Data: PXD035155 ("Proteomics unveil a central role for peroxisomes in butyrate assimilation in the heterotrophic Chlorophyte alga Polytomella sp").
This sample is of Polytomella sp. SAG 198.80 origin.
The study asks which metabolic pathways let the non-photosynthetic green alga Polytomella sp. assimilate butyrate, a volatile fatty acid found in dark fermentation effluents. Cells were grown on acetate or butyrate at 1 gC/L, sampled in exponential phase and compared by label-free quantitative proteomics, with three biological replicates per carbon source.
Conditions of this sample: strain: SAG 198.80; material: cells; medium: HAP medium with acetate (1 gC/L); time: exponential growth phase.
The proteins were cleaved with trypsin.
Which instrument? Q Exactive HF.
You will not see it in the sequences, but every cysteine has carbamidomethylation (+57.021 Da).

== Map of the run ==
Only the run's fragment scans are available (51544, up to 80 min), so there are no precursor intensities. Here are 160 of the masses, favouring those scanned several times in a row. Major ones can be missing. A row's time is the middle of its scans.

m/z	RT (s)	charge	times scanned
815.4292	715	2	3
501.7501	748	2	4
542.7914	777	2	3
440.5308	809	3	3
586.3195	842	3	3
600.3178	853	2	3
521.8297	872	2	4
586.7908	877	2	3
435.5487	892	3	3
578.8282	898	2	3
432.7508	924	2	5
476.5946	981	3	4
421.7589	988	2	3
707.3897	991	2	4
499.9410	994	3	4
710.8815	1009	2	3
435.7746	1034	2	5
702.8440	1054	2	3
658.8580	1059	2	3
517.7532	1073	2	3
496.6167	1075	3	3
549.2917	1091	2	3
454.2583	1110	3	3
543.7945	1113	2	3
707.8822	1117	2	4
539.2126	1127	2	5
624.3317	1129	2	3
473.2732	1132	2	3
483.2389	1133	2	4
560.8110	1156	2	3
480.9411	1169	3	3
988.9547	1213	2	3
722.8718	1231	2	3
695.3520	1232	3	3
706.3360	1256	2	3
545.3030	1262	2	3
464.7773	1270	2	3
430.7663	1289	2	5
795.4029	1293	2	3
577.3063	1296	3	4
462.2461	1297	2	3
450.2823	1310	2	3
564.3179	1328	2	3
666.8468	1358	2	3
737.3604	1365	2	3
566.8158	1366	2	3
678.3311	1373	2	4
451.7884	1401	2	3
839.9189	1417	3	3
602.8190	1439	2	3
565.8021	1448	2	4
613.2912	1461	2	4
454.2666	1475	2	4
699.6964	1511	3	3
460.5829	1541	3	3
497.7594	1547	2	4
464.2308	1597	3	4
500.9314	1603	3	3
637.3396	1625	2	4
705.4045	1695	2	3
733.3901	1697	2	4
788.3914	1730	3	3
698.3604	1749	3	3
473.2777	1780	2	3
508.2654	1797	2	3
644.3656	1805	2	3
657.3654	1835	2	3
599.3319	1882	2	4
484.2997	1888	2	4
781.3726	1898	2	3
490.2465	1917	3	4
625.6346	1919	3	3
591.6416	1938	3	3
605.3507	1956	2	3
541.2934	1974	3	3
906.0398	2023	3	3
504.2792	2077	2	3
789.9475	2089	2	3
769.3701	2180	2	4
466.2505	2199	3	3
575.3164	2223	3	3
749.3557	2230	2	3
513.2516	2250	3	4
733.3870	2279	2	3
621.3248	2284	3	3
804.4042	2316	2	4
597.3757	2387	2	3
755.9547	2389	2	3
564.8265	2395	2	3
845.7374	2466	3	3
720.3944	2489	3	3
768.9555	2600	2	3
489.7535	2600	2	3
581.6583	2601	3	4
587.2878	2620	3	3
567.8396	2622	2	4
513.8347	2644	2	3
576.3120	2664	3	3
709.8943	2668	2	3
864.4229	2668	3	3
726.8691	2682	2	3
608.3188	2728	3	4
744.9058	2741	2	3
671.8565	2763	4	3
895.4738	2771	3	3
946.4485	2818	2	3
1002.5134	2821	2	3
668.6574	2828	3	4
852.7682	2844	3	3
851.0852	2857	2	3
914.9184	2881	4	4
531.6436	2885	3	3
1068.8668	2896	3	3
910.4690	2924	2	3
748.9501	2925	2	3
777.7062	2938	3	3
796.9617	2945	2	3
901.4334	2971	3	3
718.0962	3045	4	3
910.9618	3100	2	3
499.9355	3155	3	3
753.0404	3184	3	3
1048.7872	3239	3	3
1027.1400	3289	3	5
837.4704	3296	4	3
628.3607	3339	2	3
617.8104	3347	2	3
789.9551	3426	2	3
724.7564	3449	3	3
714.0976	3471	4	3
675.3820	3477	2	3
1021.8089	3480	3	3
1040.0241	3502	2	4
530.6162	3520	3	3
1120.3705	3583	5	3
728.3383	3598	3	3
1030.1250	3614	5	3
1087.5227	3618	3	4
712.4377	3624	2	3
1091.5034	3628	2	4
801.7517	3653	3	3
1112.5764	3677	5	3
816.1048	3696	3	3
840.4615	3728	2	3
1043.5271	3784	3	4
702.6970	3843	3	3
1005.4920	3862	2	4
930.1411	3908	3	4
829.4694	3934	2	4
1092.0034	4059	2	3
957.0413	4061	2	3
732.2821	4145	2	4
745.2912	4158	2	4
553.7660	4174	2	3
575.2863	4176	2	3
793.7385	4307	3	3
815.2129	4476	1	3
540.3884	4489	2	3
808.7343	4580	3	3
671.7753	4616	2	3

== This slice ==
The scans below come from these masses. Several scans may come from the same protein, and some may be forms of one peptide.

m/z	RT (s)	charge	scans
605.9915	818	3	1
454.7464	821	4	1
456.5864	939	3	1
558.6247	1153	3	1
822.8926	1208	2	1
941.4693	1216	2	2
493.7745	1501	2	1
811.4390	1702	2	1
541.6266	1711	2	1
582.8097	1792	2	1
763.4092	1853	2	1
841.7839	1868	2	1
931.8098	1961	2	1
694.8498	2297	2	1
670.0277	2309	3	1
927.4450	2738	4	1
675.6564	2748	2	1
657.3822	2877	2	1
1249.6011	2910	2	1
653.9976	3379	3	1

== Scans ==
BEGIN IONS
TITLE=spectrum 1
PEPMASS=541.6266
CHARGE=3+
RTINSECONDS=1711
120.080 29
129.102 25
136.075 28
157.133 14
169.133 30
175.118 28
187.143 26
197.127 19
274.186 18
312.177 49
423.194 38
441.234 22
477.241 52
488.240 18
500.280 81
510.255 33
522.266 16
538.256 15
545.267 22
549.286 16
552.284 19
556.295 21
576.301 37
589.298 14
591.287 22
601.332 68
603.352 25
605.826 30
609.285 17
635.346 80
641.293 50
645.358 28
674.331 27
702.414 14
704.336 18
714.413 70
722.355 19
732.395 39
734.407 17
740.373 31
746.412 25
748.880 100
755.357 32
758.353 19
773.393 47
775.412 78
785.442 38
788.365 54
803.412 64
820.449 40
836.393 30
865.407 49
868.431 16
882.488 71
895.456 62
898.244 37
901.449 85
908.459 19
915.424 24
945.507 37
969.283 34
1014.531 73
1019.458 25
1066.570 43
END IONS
What it could be:
1. LLEEAPSPALTPEVR via the M+1 peak (prob. 0.99)
From: Biotin carboxylase (PPAR00522_LOCUS12095, A0A7S0YER7, Polytomella parva)
Fragment ions:
175.118 y1
274.186 y2
500.280 y4
601.332 y5
714.413 y6
785.442 y7
882.488 y8
1066.570 y10
556.295 b5
740.373 b7
908.459 b9
635.346 b6-H2O
722.355 b7-H2O
441.234 int LTPE

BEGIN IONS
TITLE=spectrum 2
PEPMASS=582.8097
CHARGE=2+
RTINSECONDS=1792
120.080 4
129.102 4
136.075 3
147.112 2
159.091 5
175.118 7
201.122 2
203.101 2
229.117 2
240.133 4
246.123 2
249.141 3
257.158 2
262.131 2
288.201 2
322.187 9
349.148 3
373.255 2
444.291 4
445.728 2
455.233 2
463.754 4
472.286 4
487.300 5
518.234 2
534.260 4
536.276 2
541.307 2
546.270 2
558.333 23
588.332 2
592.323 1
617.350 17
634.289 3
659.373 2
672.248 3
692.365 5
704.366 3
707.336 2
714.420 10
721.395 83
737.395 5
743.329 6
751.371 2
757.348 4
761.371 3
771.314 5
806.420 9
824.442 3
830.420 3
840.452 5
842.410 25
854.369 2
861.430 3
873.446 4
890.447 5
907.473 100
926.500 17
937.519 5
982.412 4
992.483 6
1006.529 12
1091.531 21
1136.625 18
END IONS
What it could be:
1. ASVWYNAVVR (prob. 0.99)
From: Uncharacterized protein (PPAR00522_LOCUS17385, A0A7S0VIV4, Polytomella parva)
Fragment ions:
175.118 y1
373.255 y3
444.291 y4
558.333 y5
721.395 y6
907.473 y7
257.158 y2-NH3
541.307 y5-NH3
704.366 y6-NH3
890.447 y7-NH3
445.728 y7-NH3++
240.133 b3-H2O
349.148 int YNA
136.075 imm(Y)
159.091 imm(W)

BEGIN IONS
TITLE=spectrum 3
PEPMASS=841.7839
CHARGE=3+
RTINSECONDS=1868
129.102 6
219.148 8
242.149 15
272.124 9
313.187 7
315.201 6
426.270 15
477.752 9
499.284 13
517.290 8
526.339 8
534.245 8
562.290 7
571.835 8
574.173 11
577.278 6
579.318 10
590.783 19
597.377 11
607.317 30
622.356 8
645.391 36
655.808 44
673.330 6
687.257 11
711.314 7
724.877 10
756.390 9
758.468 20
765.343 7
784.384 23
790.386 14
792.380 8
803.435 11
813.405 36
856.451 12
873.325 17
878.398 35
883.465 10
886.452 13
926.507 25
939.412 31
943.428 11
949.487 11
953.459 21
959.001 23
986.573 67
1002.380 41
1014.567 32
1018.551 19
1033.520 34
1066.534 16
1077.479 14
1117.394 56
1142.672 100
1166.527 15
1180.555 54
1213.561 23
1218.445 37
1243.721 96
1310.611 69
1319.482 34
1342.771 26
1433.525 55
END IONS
What it could be:
1. IQVEHPVTEM(+15.99)VTGVDLIKEQIK via the M+1 peak (prob. 0.99)
From: Biotin carboxylase (PPAR00522_LOCUS12095, A0A7S0YER7, Polytomella parva)
Fragment ions:
517.290 y4
645.391 y5
758.468 y6
986.573 y8
1142.672 y10
571.835 y10++
1243.721 y11
622.356 y11++
1342.771 y12
242.149 b2
607.317 b5
803.435 b7
1033.520 b9
1180.555 b10
590.783 b10++
129.102 y1-H2O
499.284 y4-H2O
1018.551 y18-NH3++
886.452 b8-H2O
579.318 a5
272.124 int GVD

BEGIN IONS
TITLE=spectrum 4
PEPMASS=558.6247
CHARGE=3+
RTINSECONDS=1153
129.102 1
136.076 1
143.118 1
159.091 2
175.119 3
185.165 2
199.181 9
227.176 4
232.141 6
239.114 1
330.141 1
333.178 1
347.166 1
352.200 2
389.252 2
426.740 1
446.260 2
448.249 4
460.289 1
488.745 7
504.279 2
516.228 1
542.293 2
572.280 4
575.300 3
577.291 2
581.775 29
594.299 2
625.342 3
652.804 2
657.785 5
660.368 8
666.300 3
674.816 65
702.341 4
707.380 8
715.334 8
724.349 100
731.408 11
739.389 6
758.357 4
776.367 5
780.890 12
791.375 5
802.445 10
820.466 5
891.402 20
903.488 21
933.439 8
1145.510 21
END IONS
What it could be:
1. LIVWGENREEATTR (prob. 0.99)
From: Biotin carboxylase (PPAR00522_LOCUS12095, A0A7S0YER7, Polytomella parva)
Fragment ions:
175.119 y1
448.249 y4
577.291 y5
488.745 y8++
581.775 y10++
674.816 y11++
724.349 y12++
780.890 y13++
227.176 b2
1145.510 y10-NH3
666.300 y11-NH3++
199.181 a2
159.091 imm(W)
Likely interfering peptide: VLTAAAEITAR (2+, m/z 558.33): y4 460.289, y6 660.368, y7 731.408, y8 802.445, y9 903.488

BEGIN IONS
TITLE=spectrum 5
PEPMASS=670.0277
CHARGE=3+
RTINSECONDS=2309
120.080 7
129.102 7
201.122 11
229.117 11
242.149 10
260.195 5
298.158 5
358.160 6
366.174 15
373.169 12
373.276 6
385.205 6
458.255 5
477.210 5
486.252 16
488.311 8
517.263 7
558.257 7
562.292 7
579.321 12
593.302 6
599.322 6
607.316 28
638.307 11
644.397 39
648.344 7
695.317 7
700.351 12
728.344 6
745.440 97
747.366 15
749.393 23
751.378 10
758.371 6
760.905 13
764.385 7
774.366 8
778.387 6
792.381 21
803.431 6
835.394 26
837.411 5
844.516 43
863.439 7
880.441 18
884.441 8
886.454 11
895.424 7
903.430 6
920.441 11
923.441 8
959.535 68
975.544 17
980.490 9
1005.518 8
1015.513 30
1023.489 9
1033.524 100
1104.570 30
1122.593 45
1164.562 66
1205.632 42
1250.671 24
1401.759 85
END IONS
What it could be:
1. IQVEHPVTEMVTGVDLIK (prob. 0.99)
From: Biotin carboxylase (PPAR00522_LOCUS12095, A0A7S0YER7, Polytomella parva)
Fragment ions:
260.195 y2
373.276 y3
488.311 y4
644.397 y6
745.440 y7
844.516 y8
975.544 y9
1104.570 y10
1205.632 y11
1401.759 y13
242.149 b2
607.316 b5
803.431 b7
1033.524 b9
517.263 b9++
1164.562 b10
129.102 y1-H2O
760.905 y14-H2O++
1015.513 b9-H2O
579.321 a5
201.122 int VT
229.117 int VE
366.174 int VEH
373.169 int TGVD
385.205 int GVDL
558.257 int PVTEM

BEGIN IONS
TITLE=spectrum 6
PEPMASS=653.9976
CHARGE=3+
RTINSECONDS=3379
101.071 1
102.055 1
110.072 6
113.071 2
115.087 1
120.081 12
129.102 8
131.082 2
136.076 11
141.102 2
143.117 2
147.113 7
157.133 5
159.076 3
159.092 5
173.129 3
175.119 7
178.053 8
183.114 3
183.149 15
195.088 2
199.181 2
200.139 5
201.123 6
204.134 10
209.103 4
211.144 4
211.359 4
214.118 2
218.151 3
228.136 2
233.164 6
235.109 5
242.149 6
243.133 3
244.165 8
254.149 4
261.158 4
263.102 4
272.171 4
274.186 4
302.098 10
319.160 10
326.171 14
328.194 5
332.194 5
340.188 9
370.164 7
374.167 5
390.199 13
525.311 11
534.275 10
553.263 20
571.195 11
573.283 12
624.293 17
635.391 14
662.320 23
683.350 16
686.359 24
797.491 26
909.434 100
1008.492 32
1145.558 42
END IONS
What it could be:
1. GTPLDFIAHVGDLAYADGK (prob. 0.99)
From: Purple acid phosphatase (PPAR00522_LOCUS12007, A0A7S0V349, Polytomella parva)
Fragment ions:
147.113 y1
204.134 y2
319.160 y3
390.199 y4
553.263 y5
624.293 y6
909.434 y9
1008.492 y10
1145.558 y11
573.283 y11++
159.076 b2
129.102 y1-H2O
131.082 a2
228.136 a3
183.149 int PL-CO
209.103 int AH
211.144 int PL
233.164 int FI-CO
235.109 int AY
261.158 int FI
263.102 int DF
326.171 int PLD
332.194 int FIA
110.072 imm(H)
120.081 imm(F)
136.076 imm(Y)

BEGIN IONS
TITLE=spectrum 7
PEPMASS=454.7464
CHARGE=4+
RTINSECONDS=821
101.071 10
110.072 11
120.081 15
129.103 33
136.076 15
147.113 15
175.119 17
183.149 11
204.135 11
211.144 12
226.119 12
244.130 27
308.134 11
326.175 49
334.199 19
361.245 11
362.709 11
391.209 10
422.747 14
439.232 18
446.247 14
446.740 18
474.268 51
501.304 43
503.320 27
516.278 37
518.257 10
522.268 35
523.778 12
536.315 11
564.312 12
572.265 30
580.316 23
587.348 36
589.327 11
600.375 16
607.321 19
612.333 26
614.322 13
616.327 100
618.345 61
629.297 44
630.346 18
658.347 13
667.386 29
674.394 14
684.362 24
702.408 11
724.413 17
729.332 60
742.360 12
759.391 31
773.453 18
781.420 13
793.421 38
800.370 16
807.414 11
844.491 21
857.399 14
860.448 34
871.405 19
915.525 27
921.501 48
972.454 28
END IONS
What it could be:
1. HSTLTQVQYKEPSLGK (prob. 0.90)
From: Uncharacterized protein (PPAR00522_LOCUS17385, A0A7S0VIV4, Polytomella parva)
Fragment ions:
147.113 y1
204.135 y2
501.304 y5
630.346 y6
921.501 y8
439.232 b4
658.347 b11++
129.103 y1-H2O
612.333 y6-H2O
516.278 y9-H2O++
308.134 b3-H2O
522.268 b5-H2O
101.071 imm(Q)
110.072 imm(H)
136.076 imm(Y)
Likely interfering peptide: GACRPSLDAATLK (3+, m/z 453.91): y3 361.245, y5 503.320, y6 618.345, b8 857.399

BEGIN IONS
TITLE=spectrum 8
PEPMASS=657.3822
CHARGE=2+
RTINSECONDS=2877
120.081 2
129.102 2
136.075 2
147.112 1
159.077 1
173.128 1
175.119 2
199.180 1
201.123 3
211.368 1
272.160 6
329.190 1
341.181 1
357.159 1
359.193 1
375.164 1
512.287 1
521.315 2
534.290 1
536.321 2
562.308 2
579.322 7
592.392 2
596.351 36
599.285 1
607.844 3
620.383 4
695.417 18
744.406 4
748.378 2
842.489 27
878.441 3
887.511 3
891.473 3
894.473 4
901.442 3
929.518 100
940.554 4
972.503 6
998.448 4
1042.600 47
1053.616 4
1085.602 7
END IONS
What it could be:
1. SAILSFVPGLGPR (prob. 0.99)
From: Uncharacterized protein (PPAR00522_LOCUS11737, A0A7S0UZC3, Polytomella parva)
Fragment ions:
175.119 y1
329.190 y3
596.351 y6
695.417 y7
842.489 y8
929.518 y9
159.077 b2
272.160 b3
1042.600 b11
579.322 y6-NH3
173.128 int LS-CO
201.123 int LS
120.081 imm(F)

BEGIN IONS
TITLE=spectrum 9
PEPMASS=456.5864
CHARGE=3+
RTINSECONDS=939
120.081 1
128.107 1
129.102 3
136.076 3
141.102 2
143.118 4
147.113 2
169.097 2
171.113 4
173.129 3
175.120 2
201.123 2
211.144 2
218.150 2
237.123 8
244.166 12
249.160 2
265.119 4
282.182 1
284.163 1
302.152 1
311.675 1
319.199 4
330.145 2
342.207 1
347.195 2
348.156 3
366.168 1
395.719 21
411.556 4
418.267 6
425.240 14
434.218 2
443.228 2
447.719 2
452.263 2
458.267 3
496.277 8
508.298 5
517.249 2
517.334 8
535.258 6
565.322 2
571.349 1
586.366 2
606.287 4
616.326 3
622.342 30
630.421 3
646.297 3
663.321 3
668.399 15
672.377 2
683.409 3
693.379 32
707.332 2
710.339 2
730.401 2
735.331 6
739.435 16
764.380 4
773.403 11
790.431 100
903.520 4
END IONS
What it could be:
1. VTTYLPAGGPHVR (prob. 0.99)
From: Biotin carboxylase (PPAR00522_LOCUS12095, A0A7S0YER7, Polytomella parva)
Fragment ions:
175.120 y1
508.298 y4
565.322 y5
622.342 y6
311.675 y6++
693.379 y7
347.195 y7++
790.431 y8
395.719 y8++
903.520 y9
452.263 y9++
201.123 b2
773.403 y8-NH3
284.163 b3-H2O
173.129 a2
141.102 int PA-CO
169.097 int PA
211.144 int LP
237.123 int TY-CO
265.119 int TY
282.182 int LPA
348.156 int TTY-H2O
366.168 int TTY
517.249 int PAGGPH
136.076 imm(Y)

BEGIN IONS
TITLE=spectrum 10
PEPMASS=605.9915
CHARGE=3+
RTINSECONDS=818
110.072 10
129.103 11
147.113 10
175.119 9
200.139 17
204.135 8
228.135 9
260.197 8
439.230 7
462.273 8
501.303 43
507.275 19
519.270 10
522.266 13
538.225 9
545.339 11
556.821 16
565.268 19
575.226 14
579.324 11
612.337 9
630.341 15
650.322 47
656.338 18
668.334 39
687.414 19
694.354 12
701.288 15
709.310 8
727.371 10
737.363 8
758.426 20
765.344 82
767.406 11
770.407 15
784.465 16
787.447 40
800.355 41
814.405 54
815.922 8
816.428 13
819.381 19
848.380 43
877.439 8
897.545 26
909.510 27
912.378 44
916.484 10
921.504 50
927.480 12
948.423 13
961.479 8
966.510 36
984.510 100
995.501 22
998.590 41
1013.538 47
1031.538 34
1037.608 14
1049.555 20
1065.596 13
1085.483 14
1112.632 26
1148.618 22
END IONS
The same neutral mass as scan 7, in a different charge state and at about the same time. Shared peaks include that scan's b4, y1, y2, y5, y6 and y8.
What it could be:
1. HSTLTQVQYKEPSLGK (prob. 0.99)
From: Uncharacterized protein (PPAR00522_LOCUS17385, A0A7S0VIV4, Polytomella parva)
Fragment ions:
147.113 y1
204.135 y2
501.303 y5
630.341 y6
921.504 y8
1049.555 y9
1148.618 y10
439.230 b4
668.334 b6
767.406 b7
129.103 y1-H2O
612.337 y6-H2O
1031.538 y9-H2O
522.266 b5-H2O
650.322 b6-H2O
877.439 b8-H2O
110.072 imm(H)

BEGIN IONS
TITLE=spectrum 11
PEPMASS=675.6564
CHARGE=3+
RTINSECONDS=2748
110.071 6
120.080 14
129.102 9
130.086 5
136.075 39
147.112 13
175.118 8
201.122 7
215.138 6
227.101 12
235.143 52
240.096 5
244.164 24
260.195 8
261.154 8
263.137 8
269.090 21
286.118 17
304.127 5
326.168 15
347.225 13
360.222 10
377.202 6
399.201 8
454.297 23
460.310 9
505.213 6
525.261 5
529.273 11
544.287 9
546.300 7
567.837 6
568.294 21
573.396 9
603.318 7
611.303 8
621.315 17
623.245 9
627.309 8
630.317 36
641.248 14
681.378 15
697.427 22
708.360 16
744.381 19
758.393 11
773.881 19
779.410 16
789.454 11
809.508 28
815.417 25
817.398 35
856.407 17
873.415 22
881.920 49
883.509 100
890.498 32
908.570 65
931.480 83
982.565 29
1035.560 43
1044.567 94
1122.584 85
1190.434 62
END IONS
What it could be:
1. YVESSAEHSAMMELLSLK (prob. 0.99)
From: Uncharacterized protein (PPAR00522_LOCUS17385, A0A7S0VIV4, Polytomella parva)
Fragment ions:
147.112 y1
260.195 y2
347.225 y3
460.310 y4
573.396 y5
1035.560 y9
1122.584 y10
630.317 y11++
773.881 y14++
817.398 y15++
881.920 y16++
263.137 b2
129.102 y1-H2O
130.086 y1-NH3
621.315 y11-H2O++
873.415 y16-NH3++
235.143 a2
505.213 int MMEL
110.071 imm(H)
136.075 imm(Y)

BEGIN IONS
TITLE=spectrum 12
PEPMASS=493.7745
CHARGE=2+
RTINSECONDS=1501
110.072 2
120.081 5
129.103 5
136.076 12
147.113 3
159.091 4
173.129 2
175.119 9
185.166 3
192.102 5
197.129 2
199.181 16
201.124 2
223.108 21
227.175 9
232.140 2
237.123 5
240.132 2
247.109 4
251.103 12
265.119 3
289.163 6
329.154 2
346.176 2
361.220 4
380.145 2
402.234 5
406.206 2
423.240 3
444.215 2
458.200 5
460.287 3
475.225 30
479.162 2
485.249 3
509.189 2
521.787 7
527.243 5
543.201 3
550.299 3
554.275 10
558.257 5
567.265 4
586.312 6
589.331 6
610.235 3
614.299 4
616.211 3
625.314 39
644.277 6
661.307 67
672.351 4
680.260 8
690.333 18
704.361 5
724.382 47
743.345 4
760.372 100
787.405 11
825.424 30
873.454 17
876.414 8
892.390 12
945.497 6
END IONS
What it could be:
1. LIVWGENR (prob. 0.99)
From: Biotin carboxylase (PPAR00522_LOCUS12095, A0A7S0YER7, Polytomella parva)
Fragment ions:
175.119 y1
289.163 y2
475.225 y4
661.307 y5
760.372 y6
873.454 y7
227.175 b2
458.200 y4-NH3
644.277 y5-NH3
743.345 y6-NH3
199.181 a2
159.091 imm(W)

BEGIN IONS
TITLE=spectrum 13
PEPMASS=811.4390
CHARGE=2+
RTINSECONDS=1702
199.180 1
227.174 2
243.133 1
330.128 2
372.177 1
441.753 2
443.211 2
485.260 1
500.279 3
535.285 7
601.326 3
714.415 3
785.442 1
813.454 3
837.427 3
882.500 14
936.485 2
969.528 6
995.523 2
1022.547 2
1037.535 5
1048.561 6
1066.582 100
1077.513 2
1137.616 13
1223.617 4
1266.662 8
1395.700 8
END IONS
What it could be:
1. LLEEAPSPALTPEVR (prob. 0.99)
From: Biotin carboxylase (PPAR00522_LOCUS12095, A0A7S0YER7, Polytomella parva)
Fragment ions:
500.279 y4
601.326 y5
714.415 y6
785.442 y7
882.500 y8
441.753 y8++
969.528 y9
1066.582 y10
1137.616 y11
1266.662 y12
1395.700 y13
227.174 b2
485.260 b4
837.427 b8
1048.561 y10-H2O
199.180 a2
243.133 int LE
330.128 int EEA
372.177 int LEE
443.211 int LEEA

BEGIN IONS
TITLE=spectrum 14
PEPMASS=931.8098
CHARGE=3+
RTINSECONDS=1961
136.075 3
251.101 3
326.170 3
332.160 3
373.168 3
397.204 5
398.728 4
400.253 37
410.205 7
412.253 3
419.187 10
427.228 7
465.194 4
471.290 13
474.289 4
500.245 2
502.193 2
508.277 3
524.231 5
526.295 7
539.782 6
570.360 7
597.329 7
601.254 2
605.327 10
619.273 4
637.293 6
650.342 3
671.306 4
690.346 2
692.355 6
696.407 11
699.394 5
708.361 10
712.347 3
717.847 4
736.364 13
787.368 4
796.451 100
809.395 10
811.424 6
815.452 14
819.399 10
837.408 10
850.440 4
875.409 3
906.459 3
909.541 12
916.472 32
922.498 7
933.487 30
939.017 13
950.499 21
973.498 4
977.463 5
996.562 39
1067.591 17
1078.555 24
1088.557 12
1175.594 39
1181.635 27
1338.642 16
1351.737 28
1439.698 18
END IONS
What it could be: none found

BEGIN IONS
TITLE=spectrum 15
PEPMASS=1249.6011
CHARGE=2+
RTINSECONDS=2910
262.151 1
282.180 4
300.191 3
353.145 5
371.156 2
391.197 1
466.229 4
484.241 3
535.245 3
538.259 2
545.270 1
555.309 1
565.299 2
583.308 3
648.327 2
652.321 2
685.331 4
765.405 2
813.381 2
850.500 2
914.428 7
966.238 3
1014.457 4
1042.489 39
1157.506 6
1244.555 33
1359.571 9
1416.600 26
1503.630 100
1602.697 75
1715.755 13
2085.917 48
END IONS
What it could be:
1. VLSLPDGTIVSGDSDGATQFFESR (prob. 0.99)
From: Anaphase-promoting complex subunit 4 WD40 domain-containing protein (PPAR00522_LOCUS15763, A0A7S0V7D4, Polytomella parva)
Fragment ions:
262.151 y2
391.197 y3
538.259 y4
685.331 y5
813.381 y6
914.428 y7
1042.489 y9
1157.506 y10
1244.555 y11
1359.571 y12
1416.600 y13
1503.630 y14
1602.697 y15
1715.755 y16
2085.917 y20
300.191 b3
282.180 b3-H2O
765.405 b8-H2O
371.156 int PDGT
484.241 int PDGTI
583.308 int PDGTIV

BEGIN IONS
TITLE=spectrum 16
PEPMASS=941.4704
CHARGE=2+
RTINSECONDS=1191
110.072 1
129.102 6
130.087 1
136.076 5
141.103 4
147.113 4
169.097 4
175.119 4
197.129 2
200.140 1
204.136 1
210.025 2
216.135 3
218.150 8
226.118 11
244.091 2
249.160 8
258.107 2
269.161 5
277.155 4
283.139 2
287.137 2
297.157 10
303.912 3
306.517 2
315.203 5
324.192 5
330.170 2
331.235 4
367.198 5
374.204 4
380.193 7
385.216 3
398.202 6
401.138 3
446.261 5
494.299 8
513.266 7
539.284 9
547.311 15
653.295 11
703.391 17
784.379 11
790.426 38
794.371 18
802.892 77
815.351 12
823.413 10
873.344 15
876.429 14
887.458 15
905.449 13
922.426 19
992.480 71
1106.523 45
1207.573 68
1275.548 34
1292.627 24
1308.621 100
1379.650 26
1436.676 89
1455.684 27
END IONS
What it could be:
1. LYPAGATTNSDSGVTDIAK via the M+1 peak (prob. 0.99)
From: Dihydroorotase, mitochondrial (PPAR00522_LOCUS17439, A0A7S0VIZ1, Polytomella parva)
Fragment ions:
147.113 y1
218.150 y2
331.235 y3
446.261 y4
547.311 y5
703.391 y7
790.426 y8
905.449 y9
992.480 y10
1106.523 y11
1207.573 y12
1308.621 y13
1379.650 y14
1436.676 y15
802.892 y17++
277.155 b2
374.204 b3
129.102 y1-H2O
130.087 y1-NH3
200.140 y2-H2O
887.458 y9-H2O
794.371 y17-NH3++
249.160 a2
141.103 int PA-CO
169.097 int PA
226.118 int PAG
297.157 int PAGA
398.202 int PAGAT
136.076 imm(Y)

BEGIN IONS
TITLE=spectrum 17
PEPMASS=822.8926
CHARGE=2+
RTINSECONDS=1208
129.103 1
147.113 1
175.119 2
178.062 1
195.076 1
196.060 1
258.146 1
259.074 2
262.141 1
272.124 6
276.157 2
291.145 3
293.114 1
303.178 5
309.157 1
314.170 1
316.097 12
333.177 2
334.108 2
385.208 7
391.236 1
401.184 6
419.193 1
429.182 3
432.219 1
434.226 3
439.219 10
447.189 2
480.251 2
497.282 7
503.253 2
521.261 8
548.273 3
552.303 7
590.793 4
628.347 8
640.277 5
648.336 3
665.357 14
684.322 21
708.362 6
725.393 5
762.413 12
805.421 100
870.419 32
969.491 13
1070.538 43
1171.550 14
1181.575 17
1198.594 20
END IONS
What it could be:
1. EM(+15.99)GLQTVSVYSTADK (prob. 0.99)
From: Biotin carboxylase (PPAR00522_LOCUS12095, A0A7S0YER7, Polytomella parva)
Fragment ions:
147.113 y1
262.141 y2
333.177 y3
434.226 y4
521.261 y5
684.322 y6
870.419 y8
969.491 y9
1070.538 y10
1198.594 y11
334.108 b3
447.189 b4
129.103 y1-H2O
503.253 y5-H2O
1181.575 y11-NH3
590.793 y11-H2O++
259.074 b2-H2O
316.097 b3-H2O
429.182 b4-H2O

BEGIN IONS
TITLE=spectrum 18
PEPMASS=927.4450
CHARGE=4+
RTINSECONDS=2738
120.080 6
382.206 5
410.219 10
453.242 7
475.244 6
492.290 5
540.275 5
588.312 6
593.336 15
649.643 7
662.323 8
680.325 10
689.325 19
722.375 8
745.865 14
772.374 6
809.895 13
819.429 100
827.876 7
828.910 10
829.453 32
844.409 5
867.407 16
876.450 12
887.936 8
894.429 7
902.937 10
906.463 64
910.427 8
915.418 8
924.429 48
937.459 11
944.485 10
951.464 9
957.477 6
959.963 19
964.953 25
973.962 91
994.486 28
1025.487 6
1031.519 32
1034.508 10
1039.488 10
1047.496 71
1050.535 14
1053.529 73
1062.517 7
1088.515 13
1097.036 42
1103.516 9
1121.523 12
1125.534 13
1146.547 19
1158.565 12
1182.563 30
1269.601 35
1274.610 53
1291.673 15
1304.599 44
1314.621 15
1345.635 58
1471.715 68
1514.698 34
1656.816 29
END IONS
What it could be:
1. GDHRPVTIGENSNIQDNVFVGSTSEFSPETFIGR (prob. 0.99)
From: Uncharacterized protein (PPAR00522_LOCUS17385, A0A7S0VIV4, Polytomella parva)
Fragment ions:
492.290 y4
593.336 y5
722.375 y6
819.429 y7
410.219 y7++
906.463 y8
1053.529 y9
1182.563 y10
1269.601 y11
1514.698 y14
1062.517 b10
689.325 b13++
745.865 b14++
809.895 b15++
867.407 b16++
924.429 b17++
973.962 b18++
649.643 b18+++
1047.496 b19++
1097.036 b20++
1125.534 b21++
1121.523 b31+++
1158.565 b11-H2O
680.325 b13-H2O++
915.418 b17-H2O++
964.953 b18-H2O++
1088.515 b20-NH3++
120.080 imm(F)

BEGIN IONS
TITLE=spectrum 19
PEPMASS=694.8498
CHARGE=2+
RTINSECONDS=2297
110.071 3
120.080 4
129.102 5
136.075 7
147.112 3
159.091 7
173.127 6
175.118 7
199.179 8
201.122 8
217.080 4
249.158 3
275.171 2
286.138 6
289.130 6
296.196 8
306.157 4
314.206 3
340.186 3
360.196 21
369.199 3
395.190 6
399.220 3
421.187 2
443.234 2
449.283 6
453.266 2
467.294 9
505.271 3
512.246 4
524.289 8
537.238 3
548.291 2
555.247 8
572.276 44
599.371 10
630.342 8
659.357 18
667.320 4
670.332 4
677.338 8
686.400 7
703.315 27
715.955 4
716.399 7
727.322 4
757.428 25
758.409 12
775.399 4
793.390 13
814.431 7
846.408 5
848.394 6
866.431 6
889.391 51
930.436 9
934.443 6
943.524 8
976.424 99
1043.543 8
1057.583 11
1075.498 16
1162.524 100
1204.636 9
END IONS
What it could be:
1. LLSVSWMPDGQR (prob. 0.99)
From: Anaphase-promoting complex subunit 4 WD40 domain-containing protein (PPAR00522_LOCUS15763, A0A7S0V7D4, Polytomella parva)
Fragment ions:
175.118 y1
360.196 y3
572.276 y5
703.315 y6
889.391 y7
976.424 y8
1075.498 y9
1162.524 y10
314.206 b3
555.247 y5-NH3
296.196 b3-H2O
199.179 a2
173.127 int LS-CO
201.122 int LS
159.091 imm(W)

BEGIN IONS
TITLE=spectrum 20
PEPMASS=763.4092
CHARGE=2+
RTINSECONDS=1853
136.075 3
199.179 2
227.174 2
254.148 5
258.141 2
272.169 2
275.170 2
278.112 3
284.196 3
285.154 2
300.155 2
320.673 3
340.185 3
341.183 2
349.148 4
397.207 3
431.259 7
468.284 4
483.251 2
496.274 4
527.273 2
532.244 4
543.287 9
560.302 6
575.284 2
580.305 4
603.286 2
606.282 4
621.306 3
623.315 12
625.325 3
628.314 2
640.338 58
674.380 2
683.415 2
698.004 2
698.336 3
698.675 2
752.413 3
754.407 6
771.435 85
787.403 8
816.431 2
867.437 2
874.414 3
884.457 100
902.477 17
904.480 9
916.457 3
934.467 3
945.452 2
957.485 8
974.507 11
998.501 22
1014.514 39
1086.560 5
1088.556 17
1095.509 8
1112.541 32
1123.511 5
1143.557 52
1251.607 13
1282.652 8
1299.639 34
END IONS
What it could be:
1. LLGVEGGEPGVTLER (prob. 0.99)
From: Anaphase-promoting complex subunit 4 WD40 domain-containing protein (PPAR00522_LOCUS15763, A0A7S0V7D4, Polytomella parva)
Fragment ions:
674.380 y6
771.435 y7
957.485 y9
1014.514 y10
1143.557 y11
1299.639 y13
227.174 b2
284.196 b3
199.179 a2
754.407 precursor-H2O++
254.148 int PGV
258.141 int GVT

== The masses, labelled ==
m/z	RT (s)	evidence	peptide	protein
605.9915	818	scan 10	HSTLTQVQYKEPSLGK	Uncharacterized protein (A0A7S0VIV4)
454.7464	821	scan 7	HSTLTQVQYKEPSLGK	Uncharacterized protein (A0A7S0VIV4)
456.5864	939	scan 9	VTTYLPAGGPHVR	Biotin carboxylase (A0A7S0YER7)
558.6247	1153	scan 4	LIVWGENREEATTR	Biotin carboxylase (A0A7S0YER7)
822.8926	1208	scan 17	EM(+15.99)GLQTVSVYSTADK	Biotin carboxylase (A0A7S0YER7)
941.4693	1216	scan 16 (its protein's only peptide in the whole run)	LYPAGATTNSDSGVTDIAK via the M+1 peak	Dihydroorotase, mitochondrial (A0A7S0VIZ1) (rests on one peptide)
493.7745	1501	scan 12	LIVWGENR	Biotin carboxylase (A0A7S0YER7)
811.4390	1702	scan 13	LLEEAPSPALTPEVR	Biotin carboxylase (A0A7S0YER7)
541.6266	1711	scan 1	LLEEAPSPALTPEVR via the M+1 peak	Biotin carboxylase (A0A7S0YER7)
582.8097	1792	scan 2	ASVWYNAVVR	Uncharacterized protein (A0A7S0VIV4)
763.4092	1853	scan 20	LLGVEGGEPGVTLER	Anaphase-promoting complex subunit 4 WD40 domain-containing protein (A0A7S0V7D4)
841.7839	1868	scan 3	IQVEHPVTEM(+15.99)VTGVDLIKEQIK via the M+1 peak	Biotin carboxylase (A0A7S0YER7)
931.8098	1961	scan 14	unknown	-
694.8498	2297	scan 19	LLSVSWMPDGQR	Anaphase-promoting complex subunit 4 WD40 domain-containing protein (A0A7S0V7D4)
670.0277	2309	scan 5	IQVEHPVTEMVTGVDLIK	Biotin carboxylase (A0A7S0YER7)
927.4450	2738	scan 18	GDHRPVTIGENSNIQDNVFVGSTSEFSPETFIGR	Uncharacterized protein (A0A7S0VIV4)
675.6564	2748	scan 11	YVESSAEHSAMMELLSLK	Uncharacterized protein (A0A7S0VIV4)
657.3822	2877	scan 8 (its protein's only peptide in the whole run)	SAILSFVPGLGPR	Uncharacterized protein (A0A7S0UZC3) (rests on one peptide)
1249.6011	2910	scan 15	VLSLPDGTIVSGDSDGATQFFESR	Anaphase-promoting complex subunit 4 WD40 domain-containing protein (A0A7S0V7D4)
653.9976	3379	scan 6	GTPLDFIAHVGDLAYADGK	Purple acid phosphatase (A0A7S0V349)

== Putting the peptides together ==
- Scans 1, 3, 4, 5, 9, 12, 13 and 17: 7 peptides of Biotin carboxylase (PPAR00522_LOCUS12095, A0A7S0YER7, Polytomella parva). These scans cover residues 63-77, 278-292, 332-353, 394-406 and 428-441 of its 510 residues.
- Scans 2, 7, 10, 11 and 18: 4 peptides of Uncharacterized protein (PPAR00522_LOCUS17385, A0A7S0VIV4, Polytomella parva). These scans cover residues 43-58, 78-121 and 204-221 of its 227 residues.
- Scans 15, 19 and 20: 3 peptides of Anaphase-promoting complex subunit 4 WD40 domain-containing protein (PPAR00522_LOCUS15763, A0A7S0V7D4, Polytomella parva). These scans cover residues 159-173, 182-193 and 235-258 of its 335 residues.